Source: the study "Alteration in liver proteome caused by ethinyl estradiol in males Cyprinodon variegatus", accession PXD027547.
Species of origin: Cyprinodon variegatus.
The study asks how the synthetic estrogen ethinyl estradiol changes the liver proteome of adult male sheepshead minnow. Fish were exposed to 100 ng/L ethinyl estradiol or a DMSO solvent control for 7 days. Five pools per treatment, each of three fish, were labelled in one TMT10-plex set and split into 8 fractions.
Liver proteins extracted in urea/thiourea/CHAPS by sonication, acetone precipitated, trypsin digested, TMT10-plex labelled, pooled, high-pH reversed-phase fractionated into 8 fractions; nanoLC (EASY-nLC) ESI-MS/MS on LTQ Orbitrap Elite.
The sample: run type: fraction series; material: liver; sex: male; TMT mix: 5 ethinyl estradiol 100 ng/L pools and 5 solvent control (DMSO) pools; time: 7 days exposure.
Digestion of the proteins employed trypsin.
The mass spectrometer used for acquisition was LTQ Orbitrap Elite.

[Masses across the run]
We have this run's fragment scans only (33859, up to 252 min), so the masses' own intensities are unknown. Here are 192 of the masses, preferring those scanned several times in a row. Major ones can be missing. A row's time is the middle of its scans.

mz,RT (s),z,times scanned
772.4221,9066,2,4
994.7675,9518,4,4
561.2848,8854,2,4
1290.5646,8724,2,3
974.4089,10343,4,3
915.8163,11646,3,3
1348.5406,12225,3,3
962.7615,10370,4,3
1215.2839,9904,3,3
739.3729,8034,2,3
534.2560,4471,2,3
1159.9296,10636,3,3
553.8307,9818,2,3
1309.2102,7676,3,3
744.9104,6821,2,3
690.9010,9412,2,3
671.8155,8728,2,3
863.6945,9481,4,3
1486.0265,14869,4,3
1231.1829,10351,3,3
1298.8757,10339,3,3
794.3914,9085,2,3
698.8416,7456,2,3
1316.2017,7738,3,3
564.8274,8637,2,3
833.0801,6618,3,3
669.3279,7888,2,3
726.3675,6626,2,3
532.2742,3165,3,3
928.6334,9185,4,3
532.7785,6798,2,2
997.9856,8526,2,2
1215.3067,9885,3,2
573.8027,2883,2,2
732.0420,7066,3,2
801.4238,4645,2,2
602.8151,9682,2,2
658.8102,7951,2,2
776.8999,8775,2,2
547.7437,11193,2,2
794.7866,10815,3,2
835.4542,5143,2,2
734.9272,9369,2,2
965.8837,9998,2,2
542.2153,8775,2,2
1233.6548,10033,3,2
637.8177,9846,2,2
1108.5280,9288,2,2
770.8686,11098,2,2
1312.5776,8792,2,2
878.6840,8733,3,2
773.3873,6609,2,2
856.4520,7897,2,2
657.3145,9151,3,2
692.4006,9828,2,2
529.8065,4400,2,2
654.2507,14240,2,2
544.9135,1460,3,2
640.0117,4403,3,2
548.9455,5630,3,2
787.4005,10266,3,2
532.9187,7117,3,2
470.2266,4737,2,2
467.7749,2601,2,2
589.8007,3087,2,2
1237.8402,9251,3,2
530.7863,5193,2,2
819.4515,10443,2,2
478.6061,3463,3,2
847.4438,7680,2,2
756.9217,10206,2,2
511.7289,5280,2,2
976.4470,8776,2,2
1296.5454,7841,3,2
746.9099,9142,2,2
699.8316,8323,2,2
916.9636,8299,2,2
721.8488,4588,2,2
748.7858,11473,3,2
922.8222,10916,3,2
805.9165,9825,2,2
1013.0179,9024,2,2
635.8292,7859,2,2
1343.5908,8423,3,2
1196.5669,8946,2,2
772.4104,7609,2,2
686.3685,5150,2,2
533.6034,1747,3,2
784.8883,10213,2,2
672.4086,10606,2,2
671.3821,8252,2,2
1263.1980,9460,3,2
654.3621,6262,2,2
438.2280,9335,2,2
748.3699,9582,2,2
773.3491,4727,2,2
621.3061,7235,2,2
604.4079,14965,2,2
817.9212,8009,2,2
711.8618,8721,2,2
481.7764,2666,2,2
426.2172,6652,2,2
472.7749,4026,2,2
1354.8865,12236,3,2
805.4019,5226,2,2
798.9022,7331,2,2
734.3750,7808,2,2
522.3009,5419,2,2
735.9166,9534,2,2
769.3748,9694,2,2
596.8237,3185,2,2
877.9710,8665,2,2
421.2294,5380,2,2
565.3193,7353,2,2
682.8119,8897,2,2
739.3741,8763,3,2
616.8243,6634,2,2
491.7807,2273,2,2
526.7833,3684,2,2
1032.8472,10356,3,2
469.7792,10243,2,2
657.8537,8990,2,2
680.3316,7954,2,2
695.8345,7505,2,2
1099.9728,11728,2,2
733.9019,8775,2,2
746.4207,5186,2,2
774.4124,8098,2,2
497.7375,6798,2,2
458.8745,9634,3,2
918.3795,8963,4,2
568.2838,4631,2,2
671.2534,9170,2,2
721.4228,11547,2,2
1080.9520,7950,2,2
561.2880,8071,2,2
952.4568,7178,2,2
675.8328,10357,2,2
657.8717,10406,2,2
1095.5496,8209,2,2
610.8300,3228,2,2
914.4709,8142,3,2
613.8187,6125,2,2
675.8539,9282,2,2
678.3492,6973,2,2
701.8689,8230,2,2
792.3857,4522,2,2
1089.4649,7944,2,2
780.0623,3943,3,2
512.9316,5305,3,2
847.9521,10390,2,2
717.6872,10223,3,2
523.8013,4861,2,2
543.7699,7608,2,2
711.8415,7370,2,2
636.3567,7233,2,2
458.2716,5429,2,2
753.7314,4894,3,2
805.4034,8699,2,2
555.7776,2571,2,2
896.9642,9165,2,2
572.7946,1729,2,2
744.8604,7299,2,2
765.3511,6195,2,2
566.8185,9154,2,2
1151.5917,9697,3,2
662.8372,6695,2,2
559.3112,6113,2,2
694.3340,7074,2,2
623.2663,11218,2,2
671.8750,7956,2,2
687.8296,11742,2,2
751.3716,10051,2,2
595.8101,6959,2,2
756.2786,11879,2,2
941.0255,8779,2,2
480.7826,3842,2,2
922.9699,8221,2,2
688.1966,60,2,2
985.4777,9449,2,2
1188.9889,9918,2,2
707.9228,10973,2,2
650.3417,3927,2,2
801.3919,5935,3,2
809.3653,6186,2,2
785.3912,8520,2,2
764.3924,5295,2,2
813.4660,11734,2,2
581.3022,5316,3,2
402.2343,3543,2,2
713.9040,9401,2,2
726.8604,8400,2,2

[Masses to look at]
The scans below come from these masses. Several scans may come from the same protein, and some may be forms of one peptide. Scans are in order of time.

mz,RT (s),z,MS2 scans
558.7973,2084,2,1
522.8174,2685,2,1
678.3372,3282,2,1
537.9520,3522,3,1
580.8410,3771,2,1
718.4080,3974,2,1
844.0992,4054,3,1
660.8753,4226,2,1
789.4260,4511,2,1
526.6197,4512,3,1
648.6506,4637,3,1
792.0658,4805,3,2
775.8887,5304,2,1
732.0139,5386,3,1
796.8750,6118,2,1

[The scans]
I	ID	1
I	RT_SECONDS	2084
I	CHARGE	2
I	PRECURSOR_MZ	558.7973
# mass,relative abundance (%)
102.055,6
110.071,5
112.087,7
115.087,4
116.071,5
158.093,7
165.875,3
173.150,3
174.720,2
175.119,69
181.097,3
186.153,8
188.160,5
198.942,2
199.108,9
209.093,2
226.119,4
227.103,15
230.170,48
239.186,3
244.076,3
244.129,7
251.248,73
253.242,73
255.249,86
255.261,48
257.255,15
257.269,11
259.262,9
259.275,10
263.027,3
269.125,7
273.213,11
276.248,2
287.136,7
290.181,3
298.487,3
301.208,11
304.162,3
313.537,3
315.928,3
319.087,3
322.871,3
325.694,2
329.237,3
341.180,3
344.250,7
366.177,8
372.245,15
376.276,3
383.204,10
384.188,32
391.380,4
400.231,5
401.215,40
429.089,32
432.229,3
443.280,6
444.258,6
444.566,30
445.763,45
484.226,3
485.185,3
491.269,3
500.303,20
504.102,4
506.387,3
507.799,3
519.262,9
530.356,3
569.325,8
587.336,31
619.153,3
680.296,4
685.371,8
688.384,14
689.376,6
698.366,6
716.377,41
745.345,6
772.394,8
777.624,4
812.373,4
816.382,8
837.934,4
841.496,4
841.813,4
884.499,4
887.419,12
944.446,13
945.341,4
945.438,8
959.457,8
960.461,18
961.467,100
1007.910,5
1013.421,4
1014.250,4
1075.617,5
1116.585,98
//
Peptide: [+229.1629]-AAAGSEPER [confident, 99%]
From: Un-named hu7910 (A0A3Q2CVJ3)
Marked peaks:
y1: 175.119
y2: 304.162
y3: 401.215
y7: 745.345
y8: 816.382
b1: 301.208
b2: 372.245
b3: 443.280
b4: 500.303
b5: 587.336
b6: 716.377
y1-NH3: 158.093
y2-NH3: 287.136
y3-H2O: 383.204
y3-NH3: 384.188
b5-H2O: 569.325
b6-H2O: 698.366
a1: 273.213
a2: 344.250
a6: 688.384
p: 1116.585
Imm-E: 102.055
Imm-R-NH3: 112.087
tag ion: 230.170

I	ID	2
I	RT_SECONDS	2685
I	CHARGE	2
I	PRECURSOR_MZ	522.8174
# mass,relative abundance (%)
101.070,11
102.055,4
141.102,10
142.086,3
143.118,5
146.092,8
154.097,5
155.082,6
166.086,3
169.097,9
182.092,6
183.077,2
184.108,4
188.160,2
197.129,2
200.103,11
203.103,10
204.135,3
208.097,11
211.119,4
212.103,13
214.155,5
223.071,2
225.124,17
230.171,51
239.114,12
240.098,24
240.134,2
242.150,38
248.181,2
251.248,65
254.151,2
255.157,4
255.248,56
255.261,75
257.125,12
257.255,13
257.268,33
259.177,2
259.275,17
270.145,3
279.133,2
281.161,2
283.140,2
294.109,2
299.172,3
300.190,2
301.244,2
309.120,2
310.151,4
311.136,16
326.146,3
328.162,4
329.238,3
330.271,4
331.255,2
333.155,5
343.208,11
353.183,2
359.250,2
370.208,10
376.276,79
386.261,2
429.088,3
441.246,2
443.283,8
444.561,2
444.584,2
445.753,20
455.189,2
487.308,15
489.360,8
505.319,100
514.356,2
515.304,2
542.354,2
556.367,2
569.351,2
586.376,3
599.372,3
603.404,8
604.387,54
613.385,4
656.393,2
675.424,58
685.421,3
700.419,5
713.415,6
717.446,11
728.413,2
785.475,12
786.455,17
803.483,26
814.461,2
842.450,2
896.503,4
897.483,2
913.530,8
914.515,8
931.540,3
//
Peptide: IQQAVEK[+229.1629] [confident, 99%]
From: Beta-enolase (A0A3Q2D3J9)
Marked peaks:
y1: 376.276
y2: 505.319
y3: 604.387
y4: 675.424
y5: 803.483
y6: 931.540
b2: 242.150
b3: 370.208
b4: 441.246
y1-NH3: 359.250
y2-H2O: 487.308
y3-H2O: 586.376
y5-H2O: 785.475
y5-NH3: 786.455
y6-H2O: 913.530
y6-NH3: 914.515
b2-NH3: 225.124
b3-NH3: 353.183
a2: 214.155
int QA: 200.103
int QQ: 257.125
int QAV: 299.172
int QQA: 328.162
Imm-Q: 101.070
Imm-E: 102.055
tag ion: 230.171

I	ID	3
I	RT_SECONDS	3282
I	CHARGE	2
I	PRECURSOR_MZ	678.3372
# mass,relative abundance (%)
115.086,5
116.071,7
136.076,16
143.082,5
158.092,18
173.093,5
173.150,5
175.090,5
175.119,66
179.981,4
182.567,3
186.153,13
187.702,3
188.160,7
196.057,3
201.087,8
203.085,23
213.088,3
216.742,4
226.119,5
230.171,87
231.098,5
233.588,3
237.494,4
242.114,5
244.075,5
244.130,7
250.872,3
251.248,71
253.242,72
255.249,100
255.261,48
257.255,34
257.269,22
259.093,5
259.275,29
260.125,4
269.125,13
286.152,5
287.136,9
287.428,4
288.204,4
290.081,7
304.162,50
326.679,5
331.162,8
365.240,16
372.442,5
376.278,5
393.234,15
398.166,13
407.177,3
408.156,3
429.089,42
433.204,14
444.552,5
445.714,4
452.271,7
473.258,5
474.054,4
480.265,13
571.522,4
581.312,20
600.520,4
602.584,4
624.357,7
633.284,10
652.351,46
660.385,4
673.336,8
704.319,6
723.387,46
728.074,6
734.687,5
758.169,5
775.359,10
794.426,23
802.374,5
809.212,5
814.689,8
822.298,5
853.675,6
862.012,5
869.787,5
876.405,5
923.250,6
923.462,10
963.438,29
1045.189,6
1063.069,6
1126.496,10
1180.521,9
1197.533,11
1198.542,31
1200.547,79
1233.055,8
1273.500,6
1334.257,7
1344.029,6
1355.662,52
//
Peptide: [+229.1629]-YSTAAAEEER [confident, 99%]
From: Zinc finger protein 185-like (A0A3Q2GQT5)
Marked peaks:
y1: 175.119
y2: 304.162
y3: 433.204
y5: 633.284
y6: 704.319
y7: 775.359
y8: 876.405
y9: 963.438
b1: 393.234
b2: 480.265
b3: 581.312
b4: 652.351
b5: 723.387
b6: 794.426
b7: 923.462
y1-NH3: 158.092
y2-H2O: 286.152
y2-NH3: 287.136
a1: 365.240
a2: 452.271
a4: 624.357
p: 1355.662
int TAA-H2O: 226.119
int STA-H2O: 242.114
int TAA: 244.130
int STA: 260.125
int STAA: 331.162
Imm-Y: 136.076
tag ion: 230.171

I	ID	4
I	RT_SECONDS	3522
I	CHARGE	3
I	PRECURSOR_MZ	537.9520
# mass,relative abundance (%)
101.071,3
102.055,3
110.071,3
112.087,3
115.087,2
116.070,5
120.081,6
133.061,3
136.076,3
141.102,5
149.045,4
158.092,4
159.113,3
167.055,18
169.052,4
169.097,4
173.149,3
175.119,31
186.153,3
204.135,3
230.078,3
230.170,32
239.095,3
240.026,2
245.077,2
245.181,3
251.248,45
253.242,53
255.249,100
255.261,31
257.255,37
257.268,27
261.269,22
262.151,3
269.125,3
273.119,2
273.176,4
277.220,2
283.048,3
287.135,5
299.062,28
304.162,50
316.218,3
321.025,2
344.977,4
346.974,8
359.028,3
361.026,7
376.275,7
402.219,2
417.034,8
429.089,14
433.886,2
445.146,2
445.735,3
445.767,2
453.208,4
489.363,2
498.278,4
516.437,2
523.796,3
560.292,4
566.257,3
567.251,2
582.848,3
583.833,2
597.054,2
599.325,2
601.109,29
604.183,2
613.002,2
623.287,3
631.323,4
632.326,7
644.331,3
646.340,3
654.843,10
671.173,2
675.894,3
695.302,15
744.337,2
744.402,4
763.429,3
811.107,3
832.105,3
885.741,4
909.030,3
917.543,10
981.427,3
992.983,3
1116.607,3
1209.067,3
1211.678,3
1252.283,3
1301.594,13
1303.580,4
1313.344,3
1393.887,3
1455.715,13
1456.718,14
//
Peptide: [+229.1629]-NTK[+229.1629]DEFDER [tentative, 45%]; or other [tentative, 55%]
From: Eukaryotic translation initiation factor 5B (A0A3Q2EE39), if the peptide is right
Marked peaks:
y1: 175.119
y2: 304.162
y4: 566.257
y5: 695.302
b4: 917.543
b5++: 523.796
b7++: 654.843
y1-NH3: 158.092
y2-NH3: 287.135
b7-NH3++: 646.340
a1: 316.218
Imm-E: 102.055
Imm-R-NH3: 112.087
Imm-F: 120.081
tag ion: 230.170

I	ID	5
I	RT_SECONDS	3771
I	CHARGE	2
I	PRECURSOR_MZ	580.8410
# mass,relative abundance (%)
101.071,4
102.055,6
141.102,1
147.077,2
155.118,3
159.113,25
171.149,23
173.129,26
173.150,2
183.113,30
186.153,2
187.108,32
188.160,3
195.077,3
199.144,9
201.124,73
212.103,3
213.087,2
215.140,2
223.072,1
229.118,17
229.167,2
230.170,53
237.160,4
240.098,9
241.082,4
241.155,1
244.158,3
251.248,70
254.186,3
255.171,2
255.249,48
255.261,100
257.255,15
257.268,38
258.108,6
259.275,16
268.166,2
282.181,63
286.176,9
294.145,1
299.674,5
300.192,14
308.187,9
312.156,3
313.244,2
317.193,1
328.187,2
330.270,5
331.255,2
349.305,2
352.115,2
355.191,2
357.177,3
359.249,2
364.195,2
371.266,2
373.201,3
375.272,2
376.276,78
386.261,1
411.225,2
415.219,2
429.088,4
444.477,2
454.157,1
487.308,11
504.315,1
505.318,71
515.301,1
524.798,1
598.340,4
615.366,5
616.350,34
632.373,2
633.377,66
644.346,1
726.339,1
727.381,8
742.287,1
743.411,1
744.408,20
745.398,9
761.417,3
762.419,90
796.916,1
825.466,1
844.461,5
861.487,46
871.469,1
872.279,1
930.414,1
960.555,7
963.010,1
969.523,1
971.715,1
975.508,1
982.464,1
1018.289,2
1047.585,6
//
Peptide: ISVVEQEK[+229.1629] [confident, 99%]
From: Beta-enolase (A0A3Q2D3J9)
Marked peaks:
y1: 376.276
y2: 505.318
y3: 633.377
y4: 762.419
y5: 861.487
y6: 960.555
y7: 1047.585
b2: 201.124
b3: 300.192
y1-NH3: 359.249
y2-H2O: 487.308
y3-H2O: 615.366
y3-NH3: 616.350
y4-H2O: 744.408
y4-NH3: 745.398
y4-NH3++: 373.201
y5-NH3: 844.461
b2-H2O: 183.113
b3-H2O: 282.181
a2: 173.129
int SV-CO: 159.113
int VV-CO: 171.149
int SV: 187.108
int VV: 199.144
int VE: 229.118
int EQ-H2O: 240.098
int EQ: 258.108
int SVV-H2O: 268.166
int SVV: 286.176
int VVE: 328.187
int VEQ: 357.177
int SVVE: 415.219
Imm-Q: 101.071
Imm-E: 102.055
tag ion: 230.170

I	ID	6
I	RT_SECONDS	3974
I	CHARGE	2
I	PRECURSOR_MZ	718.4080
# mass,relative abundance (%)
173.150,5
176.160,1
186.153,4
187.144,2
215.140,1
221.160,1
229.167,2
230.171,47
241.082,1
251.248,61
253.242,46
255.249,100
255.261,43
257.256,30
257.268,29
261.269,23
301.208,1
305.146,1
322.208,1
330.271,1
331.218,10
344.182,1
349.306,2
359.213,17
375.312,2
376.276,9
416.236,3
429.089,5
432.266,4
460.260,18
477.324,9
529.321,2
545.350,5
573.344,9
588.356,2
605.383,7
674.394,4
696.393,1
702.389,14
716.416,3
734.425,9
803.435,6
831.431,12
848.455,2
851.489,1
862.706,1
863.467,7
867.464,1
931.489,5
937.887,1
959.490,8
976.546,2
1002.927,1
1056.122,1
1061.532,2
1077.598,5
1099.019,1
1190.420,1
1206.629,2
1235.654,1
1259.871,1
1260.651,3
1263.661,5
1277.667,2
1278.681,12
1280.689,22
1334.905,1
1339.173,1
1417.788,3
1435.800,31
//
Peptide: [+229.1629]-ETIEEQTK[+229.1629] [confident, 99%]
From: Eukaryotic translation initiation factor 5B (A0A3Q2EE39)
Marked peaks:
y1: 376.276
y2: 477.324
y3: 605.383
y4: 734.425
y5: 863.467
y6: 976.546
y7: 1077.598
b1: 359.213
b2: 460.260
b3: 573.344
b4: 702.389
b5: 831.431
b6: 959.490
y3-NH3: 588.356
y4-H2O: 716.416
a1: 331.218
a2: 432.266
a3: 545.350
a4: 674.394
a5: 803.435
a6: 931.489
p: 1435.800
int TIE: 344.182
tag ion: 230.171

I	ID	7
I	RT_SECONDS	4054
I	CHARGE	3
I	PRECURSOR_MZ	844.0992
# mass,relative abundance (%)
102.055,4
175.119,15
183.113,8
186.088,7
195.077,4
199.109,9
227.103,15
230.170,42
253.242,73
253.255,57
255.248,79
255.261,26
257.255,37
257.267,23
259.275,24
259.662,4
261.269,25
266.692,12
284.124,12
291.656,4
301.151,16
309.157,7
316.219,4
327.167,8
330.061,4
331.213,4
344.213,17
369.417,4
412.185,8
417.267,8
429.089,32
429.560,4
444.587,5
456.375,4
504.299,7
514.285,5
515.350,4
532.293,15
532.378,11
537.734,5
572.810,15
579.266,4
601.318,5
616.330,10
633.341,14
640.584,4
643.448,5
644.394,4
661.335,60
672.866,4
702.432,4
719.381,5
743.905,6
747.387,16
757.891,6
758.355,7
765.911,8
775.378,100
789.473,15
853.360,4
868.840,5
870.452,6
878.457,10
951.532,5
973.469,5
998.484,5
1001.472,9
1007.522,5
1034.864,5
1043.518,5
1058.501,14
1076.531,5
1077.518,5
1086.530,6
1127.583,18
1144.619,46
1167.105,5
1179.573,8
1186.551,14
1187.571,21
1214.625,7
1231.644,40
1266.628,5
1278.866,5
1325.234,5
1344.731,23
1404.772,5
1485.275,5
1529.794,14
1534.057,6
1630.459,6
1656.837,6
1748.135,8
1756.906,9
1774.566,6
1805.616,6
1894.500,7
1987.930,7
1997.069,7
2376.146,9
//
Peptide: [+229.1629]-NTSENPEGQLSPEEQEK[+229.1629]R [confident, 99%]
From: Zinc finger protein 185-like (A0A3Q2GQT5)
Marked peaks:
y1: 175.119
y2: 532.378
y2++: 266.692
y3++: 331.213
y4: 789.473
y7: 1144.619
y7++: 572.810
y8: 1231.644
y8++: 616.330
y9: 1344.731
y9++: 672.866
y11: 1529.794
y13++: 878.457
y16++: 1043.518
b1: 344.213
b3: 532.293
b4: 661.335
b5: 775.378
b7: 1001.472
b8: 1058.501
b9: 1186.551
y2-NH3: 515.350
y3-NH3: 644.394
y7-NH3: 1127.583
y8-NH3: 1214.625
b3-H2O: 514.285
b5-NH3: 758.355
a1: 316.219
a2: 417.267
a3: 504.299
a4: 633.341
a5: 747.387
int PEG: 284.124
int PEGQ: 412.185
Imm-E: 102.055
tag ion: 230.170

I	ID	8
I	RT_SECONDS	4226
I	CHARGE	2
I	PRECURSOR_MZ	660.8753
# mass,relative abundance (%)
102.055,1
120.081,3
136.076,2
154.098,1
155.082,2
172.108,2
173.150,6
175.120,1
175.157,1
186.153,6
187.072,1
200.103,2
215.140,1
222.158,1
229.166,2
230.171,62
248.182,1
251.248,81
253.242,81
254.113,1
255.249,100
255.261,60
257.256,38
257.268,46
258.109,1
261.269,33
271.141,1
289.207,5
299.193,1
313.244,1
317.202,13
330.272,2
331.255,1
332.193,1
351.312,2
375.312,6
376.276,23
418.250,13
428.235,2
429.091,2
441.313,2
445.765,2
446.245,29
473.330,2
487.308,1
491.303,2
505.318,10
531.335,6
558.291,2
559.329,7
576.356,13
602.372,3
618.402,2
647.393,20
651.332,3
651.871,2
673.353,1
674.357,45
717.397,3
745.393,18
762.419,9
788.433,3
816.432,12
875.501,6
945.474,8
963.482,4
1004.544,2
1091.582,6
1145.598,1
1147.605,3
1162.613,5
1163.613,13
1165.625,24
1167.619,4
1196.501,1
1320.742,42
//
Peptide: [+229.1629]-SEIDAAEK[+229.1629] [confident, 99%]
From: Un-named hu7910 (A0A3Q2CVJ3)
Marked peaks:
y1: 376.276
y2: 505.318
y3: 576.356
y4: 647.393
y5: 762.419
y6: 875.501
y7: 1004.544
b1: 317.202
b2: 446.245
b3: 559.329
b4: 674.357
b5: 745.393
b6: 816.432
b7: 945.474
y2-H2O: 487.308
b2-H2O: 428.235
a1: 289.207
a2: 418.250
a3: 531.335
a5: 717.397
a6: 788.433
p-H2O++: 651.871
p: 1320.742
int DAA: 258.109
Imm-E: 102.055
tag ion: 230.171

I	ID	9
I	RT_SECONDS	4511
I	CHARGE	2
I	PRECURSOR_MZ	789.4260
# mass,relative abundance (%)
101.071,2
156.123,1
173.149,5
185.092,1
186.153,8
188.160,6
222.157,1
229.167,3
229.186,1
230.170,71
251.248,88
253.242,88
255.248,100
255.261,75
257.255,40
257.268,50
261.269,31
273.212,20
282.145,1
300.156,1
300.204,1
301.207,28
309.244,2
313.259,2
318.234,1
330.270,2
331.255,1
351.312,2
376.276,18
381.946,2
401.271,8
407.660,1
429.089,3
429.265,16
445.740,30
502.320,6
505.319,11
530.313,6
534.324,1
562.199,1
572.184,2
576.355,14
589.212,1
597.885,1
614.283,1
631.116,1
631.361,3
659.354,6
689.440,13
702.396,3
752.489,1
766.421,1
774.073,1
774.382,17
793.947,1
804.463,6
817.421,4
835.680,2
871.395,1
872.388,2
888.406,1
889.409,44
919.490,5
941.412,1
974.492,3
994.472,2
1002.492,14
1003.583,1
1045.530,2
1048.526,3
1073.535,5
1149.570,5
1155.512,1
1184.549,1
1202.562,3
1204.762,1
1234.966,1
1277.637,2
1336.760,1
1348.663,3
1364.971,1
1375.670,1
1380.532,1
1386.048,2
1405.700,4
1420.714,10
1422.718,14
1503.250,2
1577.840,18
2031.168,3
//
Peptide: [+229.1629]-AQTEDDLAEK[+229.1629] [confident, 99%]
From: Un-named hu7910 (A0A3Q2CVJ3)
Marked peaks:
y1: 376.276
y2: 505.319
y3: 576.355
y4: 689.440
y5: 804.463
y6: 919.490
y7: 1048.526
y8: 1149.570
y9: 1277.637
b1: 301.207
b2: 429.265
b3: 530.313
b4: 659.354
b5: 774.382
b6: 889.409
b7: 1002.492
b8: 1073.535
b9: 1202.562
b6-H2O: 871.395
b6-NH3: 872.388
b9-H2O: 1184.549
a1: 273.212
a2: 401.271
a3: 502.320
a4: 631.361
a7: 974.492
a8: 1045.530
p: 1577.840
int DLA: 300.156
Imm-Q: 101.071
tag ion: 230.170

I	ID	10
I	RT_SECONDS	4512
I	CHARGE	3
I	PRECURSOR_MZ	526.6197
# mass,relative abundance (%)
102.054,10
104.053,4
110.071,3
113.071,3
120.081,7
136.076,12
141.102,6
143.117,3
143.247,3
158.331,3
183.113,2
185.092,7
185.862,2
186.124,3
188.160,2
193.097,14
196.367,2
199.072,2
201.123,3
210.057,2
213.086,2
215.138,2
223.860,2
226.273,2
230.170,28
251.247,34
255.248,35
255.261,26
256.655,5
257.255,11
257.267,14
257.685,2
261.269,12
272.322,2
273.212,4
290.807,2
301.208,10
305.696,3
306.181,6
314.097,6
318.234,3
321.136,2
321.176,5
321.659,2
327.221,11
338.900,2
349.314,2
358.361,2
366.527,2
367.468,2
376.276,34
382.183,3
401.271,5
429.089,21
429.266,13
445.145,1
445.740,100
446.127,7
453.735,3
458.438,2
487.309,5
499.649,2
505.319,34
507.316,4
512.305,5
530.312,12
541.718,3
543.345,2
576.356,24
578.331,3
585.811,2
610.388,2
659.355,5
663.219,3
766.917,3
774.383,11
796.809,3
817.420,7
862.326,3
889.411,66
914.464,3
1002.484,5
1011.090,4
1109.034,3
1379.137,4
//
The same neutral mass as scan 9, in a different charge state and at about the same time. Shared peaks include scan 9's b2, b3, b4, b5, b6, y1, y2 and y3.
Peptide: [+229.1629]-AQTEDDLAEK[+229.1629] [confident, 99%]
From: Un-named hu7910 (A0A3Q2CVJ3)
Marked peaks:
y1: 376.276
y2: 505.319
y3: 576.356
b1: 301.208
b2: 429.266
b3: 530.312
b4: 659.355
b5: 774.383
b6: 889.411
y2-H2O: 487.309
b3-H2O: 512.305
a1: 273.212
a2: 401.271
Imm-E: 102.054
tag ion: 230.170

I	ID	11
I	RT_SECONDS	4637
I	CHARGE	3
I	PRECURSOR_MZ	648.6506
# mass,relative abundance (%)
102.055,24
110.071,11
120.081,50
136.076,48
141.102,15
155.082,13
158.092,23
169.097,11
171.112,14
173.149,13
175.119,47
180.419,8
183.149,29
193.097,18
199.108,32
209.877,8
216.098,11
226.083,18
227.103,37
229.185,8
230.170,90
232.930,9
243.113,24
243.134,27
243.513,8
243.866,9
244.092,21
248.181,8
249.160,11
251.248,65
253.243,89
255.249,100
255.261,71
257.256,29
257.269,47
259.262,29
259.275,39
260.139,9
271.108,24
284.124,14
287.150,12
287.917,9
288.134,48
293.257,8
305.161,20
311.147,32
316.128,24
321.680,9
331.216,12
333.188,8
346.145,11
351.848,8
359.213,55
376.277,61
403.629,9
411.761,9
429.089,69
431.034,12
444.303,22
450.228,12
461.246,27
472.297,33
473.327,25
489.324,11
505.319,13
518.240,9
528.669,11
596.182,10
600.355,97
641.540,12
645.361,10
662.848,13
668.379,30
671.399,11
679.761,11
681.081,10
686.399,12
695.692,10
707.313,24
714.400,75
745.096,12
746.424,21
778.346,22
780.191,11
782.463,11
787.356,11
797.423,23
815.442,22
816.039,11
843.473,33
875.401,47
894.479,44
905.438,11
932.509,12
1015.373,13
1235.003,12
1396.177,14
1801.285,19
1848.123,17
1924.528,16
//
Peptide: [+229.1629]-EIQNEPEPAMDQSAR [confident, 99%]
From: Zinc finger protein 185-like (A0A3Q2GQT5)
Marked peaks:
y1: 175.119
y3: 333.188
y4: 461.246
y6: 707.313
y7: 778.346
y8: 875.401
b1: 359.213
b2: 472.297
b3: 600.355
b4: 714.400
y1-NH3: 158.092
a1: 331.216
a2: 444.303
a4: 686.399
Imm-E: 102.055
tag ion: 230.170

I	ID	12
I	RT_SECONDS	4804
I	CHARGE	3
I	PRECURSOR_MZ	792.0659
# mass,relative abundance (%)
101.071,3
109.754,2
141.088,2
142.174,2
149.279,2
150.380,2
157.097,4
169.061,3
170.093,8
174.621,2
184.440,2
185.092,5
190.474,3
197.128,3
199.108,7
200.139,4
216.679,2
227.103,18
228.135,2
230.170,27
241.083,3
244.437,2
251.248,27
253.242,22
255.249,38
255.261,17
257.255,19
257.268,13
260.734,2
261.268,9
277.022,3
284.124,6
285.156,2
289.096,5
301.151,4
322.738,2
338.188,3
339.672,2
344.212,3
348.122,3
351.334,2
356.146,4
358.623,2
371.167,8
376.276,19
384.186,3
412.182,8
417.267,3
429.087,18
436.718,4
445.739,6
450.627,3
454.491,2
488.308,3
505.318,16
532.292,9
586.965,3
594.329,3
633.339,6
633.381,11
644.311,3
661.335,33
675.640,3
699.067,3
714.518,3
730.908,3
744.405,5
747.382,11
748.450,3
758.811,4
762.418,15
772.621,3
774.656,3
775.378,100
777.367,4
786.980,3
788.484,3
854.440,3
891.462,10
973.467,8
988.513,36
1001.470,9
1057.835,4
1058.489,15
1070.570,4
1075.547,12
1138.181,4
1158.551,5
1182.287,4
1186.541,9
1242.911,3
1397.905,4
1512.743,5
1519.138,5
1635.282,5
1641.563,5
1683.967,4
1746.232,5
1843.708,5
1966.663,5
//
Against scan 7, this peptide measures about 156.10 Da lighter. Recurring here: scan 7's b1, b3, b4, b5, b7 and b8. Shifted by that mass: that scan's y2 to 376.276 (y1 here), y4 to 633.381 (y3 here), y7 to 988.513 (y6 here), y8 to 1075.547 (y7 here).
Peptide: [+229.1629]-NTSENPEGQLSPEEQEK[+229.1629] [confident, 99%]
From: Zinc finger protein 185-like (A0A3Q2GQT5)
Marked peaks:
y1: 376.276
y2: 505.318
y3: 633.381
y4: 762.418
y5: 891.462
y6: 988.513
y7: 1075.547
b1: 344.212
b3: 532.292
b4: 661.335
b5: 775.378
b7: 1001.470
b8: 1058.489
y4-H2O: 744.405
b4-NH3: 644.311
a2: 417.267
a4: 633.339
a5: 747.382
int PEG: 284.124
int PEE: 356.146
int PEGQ: 412.182
Imm-Q: 101.071
tag ion: 230.170

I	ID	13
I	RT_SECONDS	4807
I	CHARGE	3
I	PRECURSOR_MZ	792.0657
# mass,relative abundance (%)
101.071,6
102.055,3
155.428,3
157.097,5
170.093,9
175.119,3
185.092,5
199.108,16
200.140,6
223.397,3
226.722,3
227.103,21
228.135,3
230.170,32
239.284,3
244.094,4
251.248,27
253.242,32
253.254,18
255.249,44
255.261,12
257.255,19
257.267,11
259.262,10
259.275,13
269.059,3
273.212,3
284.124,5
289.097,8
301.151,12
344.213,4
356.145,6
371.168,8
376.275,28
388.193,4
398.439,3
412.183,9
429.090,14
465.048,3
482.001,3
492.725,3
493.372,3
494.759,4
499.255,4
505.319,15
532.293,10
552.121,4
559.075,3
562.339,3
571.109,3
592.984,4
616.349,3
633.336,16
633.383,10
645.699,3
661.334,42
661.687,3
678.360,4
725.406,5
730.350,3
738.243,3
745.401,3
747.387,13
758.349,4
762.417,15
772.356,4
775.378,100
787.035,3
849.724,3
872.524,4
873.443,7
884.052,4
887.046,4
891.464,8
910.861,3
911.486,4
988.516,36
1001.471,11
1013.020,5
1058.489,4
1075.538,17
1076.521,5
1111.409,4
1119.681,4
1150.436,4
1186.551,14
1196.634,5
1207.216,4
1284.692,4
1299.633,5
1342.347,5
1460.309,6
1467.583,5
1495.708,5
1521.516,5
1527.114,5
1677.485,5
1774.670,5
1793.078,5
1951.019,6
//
Same precursor as scan 12 and at about the same time. Recurring here: scan 12's b8, y1, y2, y3, y4, y5, y6 and y7.
Peptide: [+229.1629]-NTSENPEGQLSPEEQEK[+229.1629] [confident, 99%]
From: Zinc finger protein 185-like (A0A3Q2GQT5)
Marked peaks:
y1: 376.275
y2: 505.319
y3: 633.383
y4: 762.417
y5: 891.464
y6: 988.516
y6++: 494.759
y7: 1075.538
b1: 344.213
b3: 532.293
b4: 661.334
b5: 775.378
b7: 1001.471
b8: 1058.489
b9: 1186.551
b10: 1299.633
y3-NH3: 616.349
y4-NH3: 745.401
y5-H2O: 873.443
y10-H2O++: 678.360
b5-NH3: 758.349
a4: 633.336
a5: 747.387
int PEG: 284.124
int PEE: 356.145
int PEGQ: 412.183
Imm-Q: 101.071
Imm-E: 102.055
tag ion: 230.170

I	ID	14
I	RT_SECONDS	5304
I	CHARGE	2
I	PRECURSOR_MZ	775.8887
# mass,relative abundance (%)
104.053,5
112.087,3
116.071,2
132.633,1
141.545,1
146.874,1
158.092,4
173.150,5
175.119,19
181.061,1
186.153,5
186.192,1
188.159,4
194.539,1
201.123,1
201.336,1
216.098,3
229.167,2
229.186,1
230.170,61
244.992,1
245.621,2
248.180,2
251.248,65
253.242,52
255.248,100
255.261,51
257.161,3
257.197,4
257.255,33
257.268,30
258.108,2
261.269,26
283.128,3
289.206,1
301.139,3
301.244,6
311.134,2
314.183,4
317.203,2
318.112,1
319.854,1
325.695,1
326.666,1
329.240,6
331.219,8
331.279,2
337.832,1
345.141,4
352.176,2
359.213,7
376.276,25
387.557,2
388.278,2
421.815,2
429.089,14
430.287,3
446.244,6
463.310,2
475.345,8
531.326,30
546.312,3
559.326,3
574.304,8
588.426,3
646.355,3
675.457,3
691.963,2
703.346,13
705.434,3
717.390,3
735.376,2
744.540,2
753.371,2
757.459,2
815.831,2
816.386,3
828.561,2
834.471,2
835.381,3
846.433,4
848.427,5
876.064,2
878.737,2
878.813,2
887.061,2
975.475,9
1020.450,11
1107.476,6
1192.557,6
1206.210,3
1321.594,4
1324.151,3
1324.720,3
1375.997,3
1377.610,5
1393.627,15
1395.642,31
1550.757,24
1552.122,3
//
Peptide: [+229.1629]-ESQEMADSLGVR [confident, 99%]
From: Eukaryotic translation initiation factor 5B (A0A3Q2EE39)
Marked peaks:
y1: 175.119
y5: 531.326
y6: 646.355
y7: 717.390
y8: 848.427
y11: 1192.557
b1: 359.213
b2: 446.244
b3: 574.304
b4: 703.346
b7: 1020.450
b8: 1107.476
y1-NH3: 158.092
y2-NH3: 257.161
y3-NH3: 314.183
b5-H2O: 816.386
a1: 331.219
a3: 546.312
Imm-M: 104.053
Imm-R-NH3: 112.087
tag ion: 230.170

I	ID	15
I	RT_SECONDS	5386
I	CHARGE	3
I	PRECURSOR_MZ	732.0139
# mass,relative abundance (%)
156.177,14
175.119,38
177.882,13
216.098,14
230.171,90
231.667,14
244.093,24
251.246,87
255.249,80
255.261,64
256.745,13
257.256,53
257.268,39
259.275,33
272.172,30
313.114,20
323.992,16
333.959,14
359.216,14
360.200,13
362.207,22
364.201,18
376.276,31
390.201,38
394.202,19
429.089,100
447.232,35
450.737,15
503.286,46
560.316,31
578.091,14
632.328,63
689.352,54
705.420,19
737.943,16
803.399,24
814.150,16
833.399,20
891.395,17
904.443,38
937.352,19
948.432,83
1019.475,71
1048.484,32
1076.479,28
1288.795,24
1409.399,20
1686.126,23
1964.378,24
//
Peptide: [+229.1629]-C[+57.0215]IEGSGDQVDTNELSGGAR [confident, 99%]
From: Dynamin-2 (A0A3Q2C6A5)
Marked peaks:
y1: 175.119
y4: 360.200
y5: 447.232
y6: 560.316
y8: 803.399
y9: 904.443
y10: 1019.475
b1: 390.201
b2: 503.286
b3: 632.328
b4: 689.352
b6: 833.399
b7: 948.432
a1: 362.207
tag ion: 230.171

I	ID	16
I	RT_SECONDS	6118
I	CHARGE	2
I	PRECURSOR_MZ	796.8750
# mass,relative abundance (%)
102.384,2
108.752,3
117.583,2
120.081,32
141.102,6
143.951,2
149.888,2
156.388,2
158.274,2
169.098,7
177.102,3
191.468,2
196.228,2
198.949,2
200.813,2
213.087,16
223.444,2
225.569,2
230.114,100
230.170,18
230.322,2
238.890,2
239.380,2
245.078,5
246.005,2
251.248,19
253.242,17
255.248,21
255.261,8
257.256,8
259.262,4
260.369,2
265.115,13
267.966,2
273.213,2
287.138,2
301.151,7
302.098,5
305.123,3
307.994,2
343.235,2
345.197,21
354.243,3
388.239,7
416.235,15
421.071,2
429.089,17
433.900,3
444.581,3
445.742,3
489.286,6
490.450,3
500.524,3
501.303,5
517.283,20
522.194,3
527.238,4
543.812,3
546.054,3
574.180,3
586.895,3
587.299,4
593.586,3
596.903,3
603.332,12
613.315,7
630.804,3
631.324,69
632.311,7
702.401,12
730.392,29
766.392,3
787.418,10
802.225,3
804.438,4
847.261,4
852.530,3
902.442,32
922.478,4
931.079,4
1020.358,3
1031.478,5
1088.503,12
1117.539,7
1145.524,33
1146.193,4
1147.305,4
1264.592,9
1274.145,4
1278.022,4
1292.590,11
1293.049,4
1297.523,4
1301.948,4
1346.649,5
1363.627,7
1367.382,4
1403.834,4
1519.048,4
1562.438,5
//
Peptide: [+229.1629]-DATNVGDEGGFAPN [confident, 99%]
From: Beta-enolase (A0A3Q2D3J9)
Marked peaks:
y2: 230.114
y3: 301.151
b1: 345.197
b2: 416.235
b3: 517.283
b4: 631.324
b5: 730.392
b6: 787.418
b7: 902.442
b8: 1031.478
b9: 1088.503
b10: 1145.524
b11: 1292.590
b12: 1363.627
y2-NH3: 213.087
b4-H2O: 613.315
a2: 388.239
a3: 489.286
a4: 603.332
a5: 702.401
a10: 1117.539
a11: 1264.592
int AP-CO: 141.102
int AP: 169.098
int DE: 245.078
int GDE: 302.098
Imm-F: 120.081
tag ion: 230.170

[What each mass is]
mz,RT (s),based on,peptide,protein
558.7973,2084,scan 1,[+229.1629]-AAAGSEPER,Un-named hu7910 (A0A3Q2CVJ3)
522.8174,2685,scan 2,IQQAVEK[+229.1629],Beta-enolase (A0A3Q2D3J9)
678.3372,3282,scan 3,[+229.1629]-YSTAAAEEER,Zinc finger protein 185-like (A0A3Q2GQT5)
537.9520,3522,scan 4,[+229.1629]-NTK[+229.1629]DEFDER (only a guess),"Eukaryotic translation initiation factor 5B (A0A3Q2EE39), if the peptide is right"
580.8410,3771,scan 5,ISVVEQEK[+229.1629],Beta-enolase (A0A3Q2D3J9)
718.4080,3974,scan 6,[+229.1629]-ETIEEQTK[+229.1629],Eukaryotic translation initiation factor 5B (A0A3Q2EE39)
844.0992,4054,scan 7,[+229.1629]-NTSENPEGQLSPEEQEK[+229.1629]R,Zinc finger protein 185-like (A0A3Q2GQT5)
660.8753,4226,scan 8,[+229.1629]-SEIDAAEK[+229.1629],Un-named hu7910 (A0A3Q2CVJ3)
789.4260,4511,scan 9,[+229.1629]-AQTEDDLAEK[+229.1629],Un-named hu7910 (A0A3Q2CVJ3)
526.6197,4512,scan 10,[+229.1629]-AQTEDDLAEK[+229.1629],Un-named hu7910 (A0A3Q2CVJ3)
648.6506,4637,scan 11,[+229.1629]-EIQNEPEPAMDQSAR,Zinc finger protein 185-like (A0A3Q2GQT5)
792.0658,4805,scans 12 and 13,[+229.1629]-NTSENPEGQLSPEEQEK[+229.1629],Zinc finger protein 185-like (A0A3Q2GQT5)
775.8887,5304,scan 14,[+229.1629]-ESQEMADSLGVR,Eukaryotic translation initiation factor 5B (A0A3Q2EE39)
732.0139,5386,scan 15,[+229.1629]-C[+57.0215]IEGSGDQVDTNELSGGAR,Dynamin-2 (A0A3Q2C6A5)
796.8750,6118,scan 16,[+229.1629]-DATNVGDEGGFAPN,Beta-enolase (A0A3Q2D3J9)

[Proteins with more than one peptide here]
- Scans 1, 8, 9 and 10: 3 peptides of Un-named hu7910 (A0A3Q2CVJ3). These scans cover residues 15-23, 74-81 and 113-122 of its 489 residues.
- Scans 2, 5 and 16: 3 peptides of Beta-enolase (A0A3Q2D3J9). These scans cover residues 182-189, 303-316 and 428-434 of its 534 residues.
- Scans 3, 7, 11, 12 and 13: 4 peptides of Zinc finger protein 185-like (A0A3Q2GQT5). These scans cover residues 132-149 and 805-829 of its 949 residues.
- Scans 6 and 14: 2 peptides of Eukaryotic translation initiation factor 5B (A0A3Q2EE39). These scans cover residues 660-667 and 1028-1039 of its 1204 residues. Scan 4 may belong here too.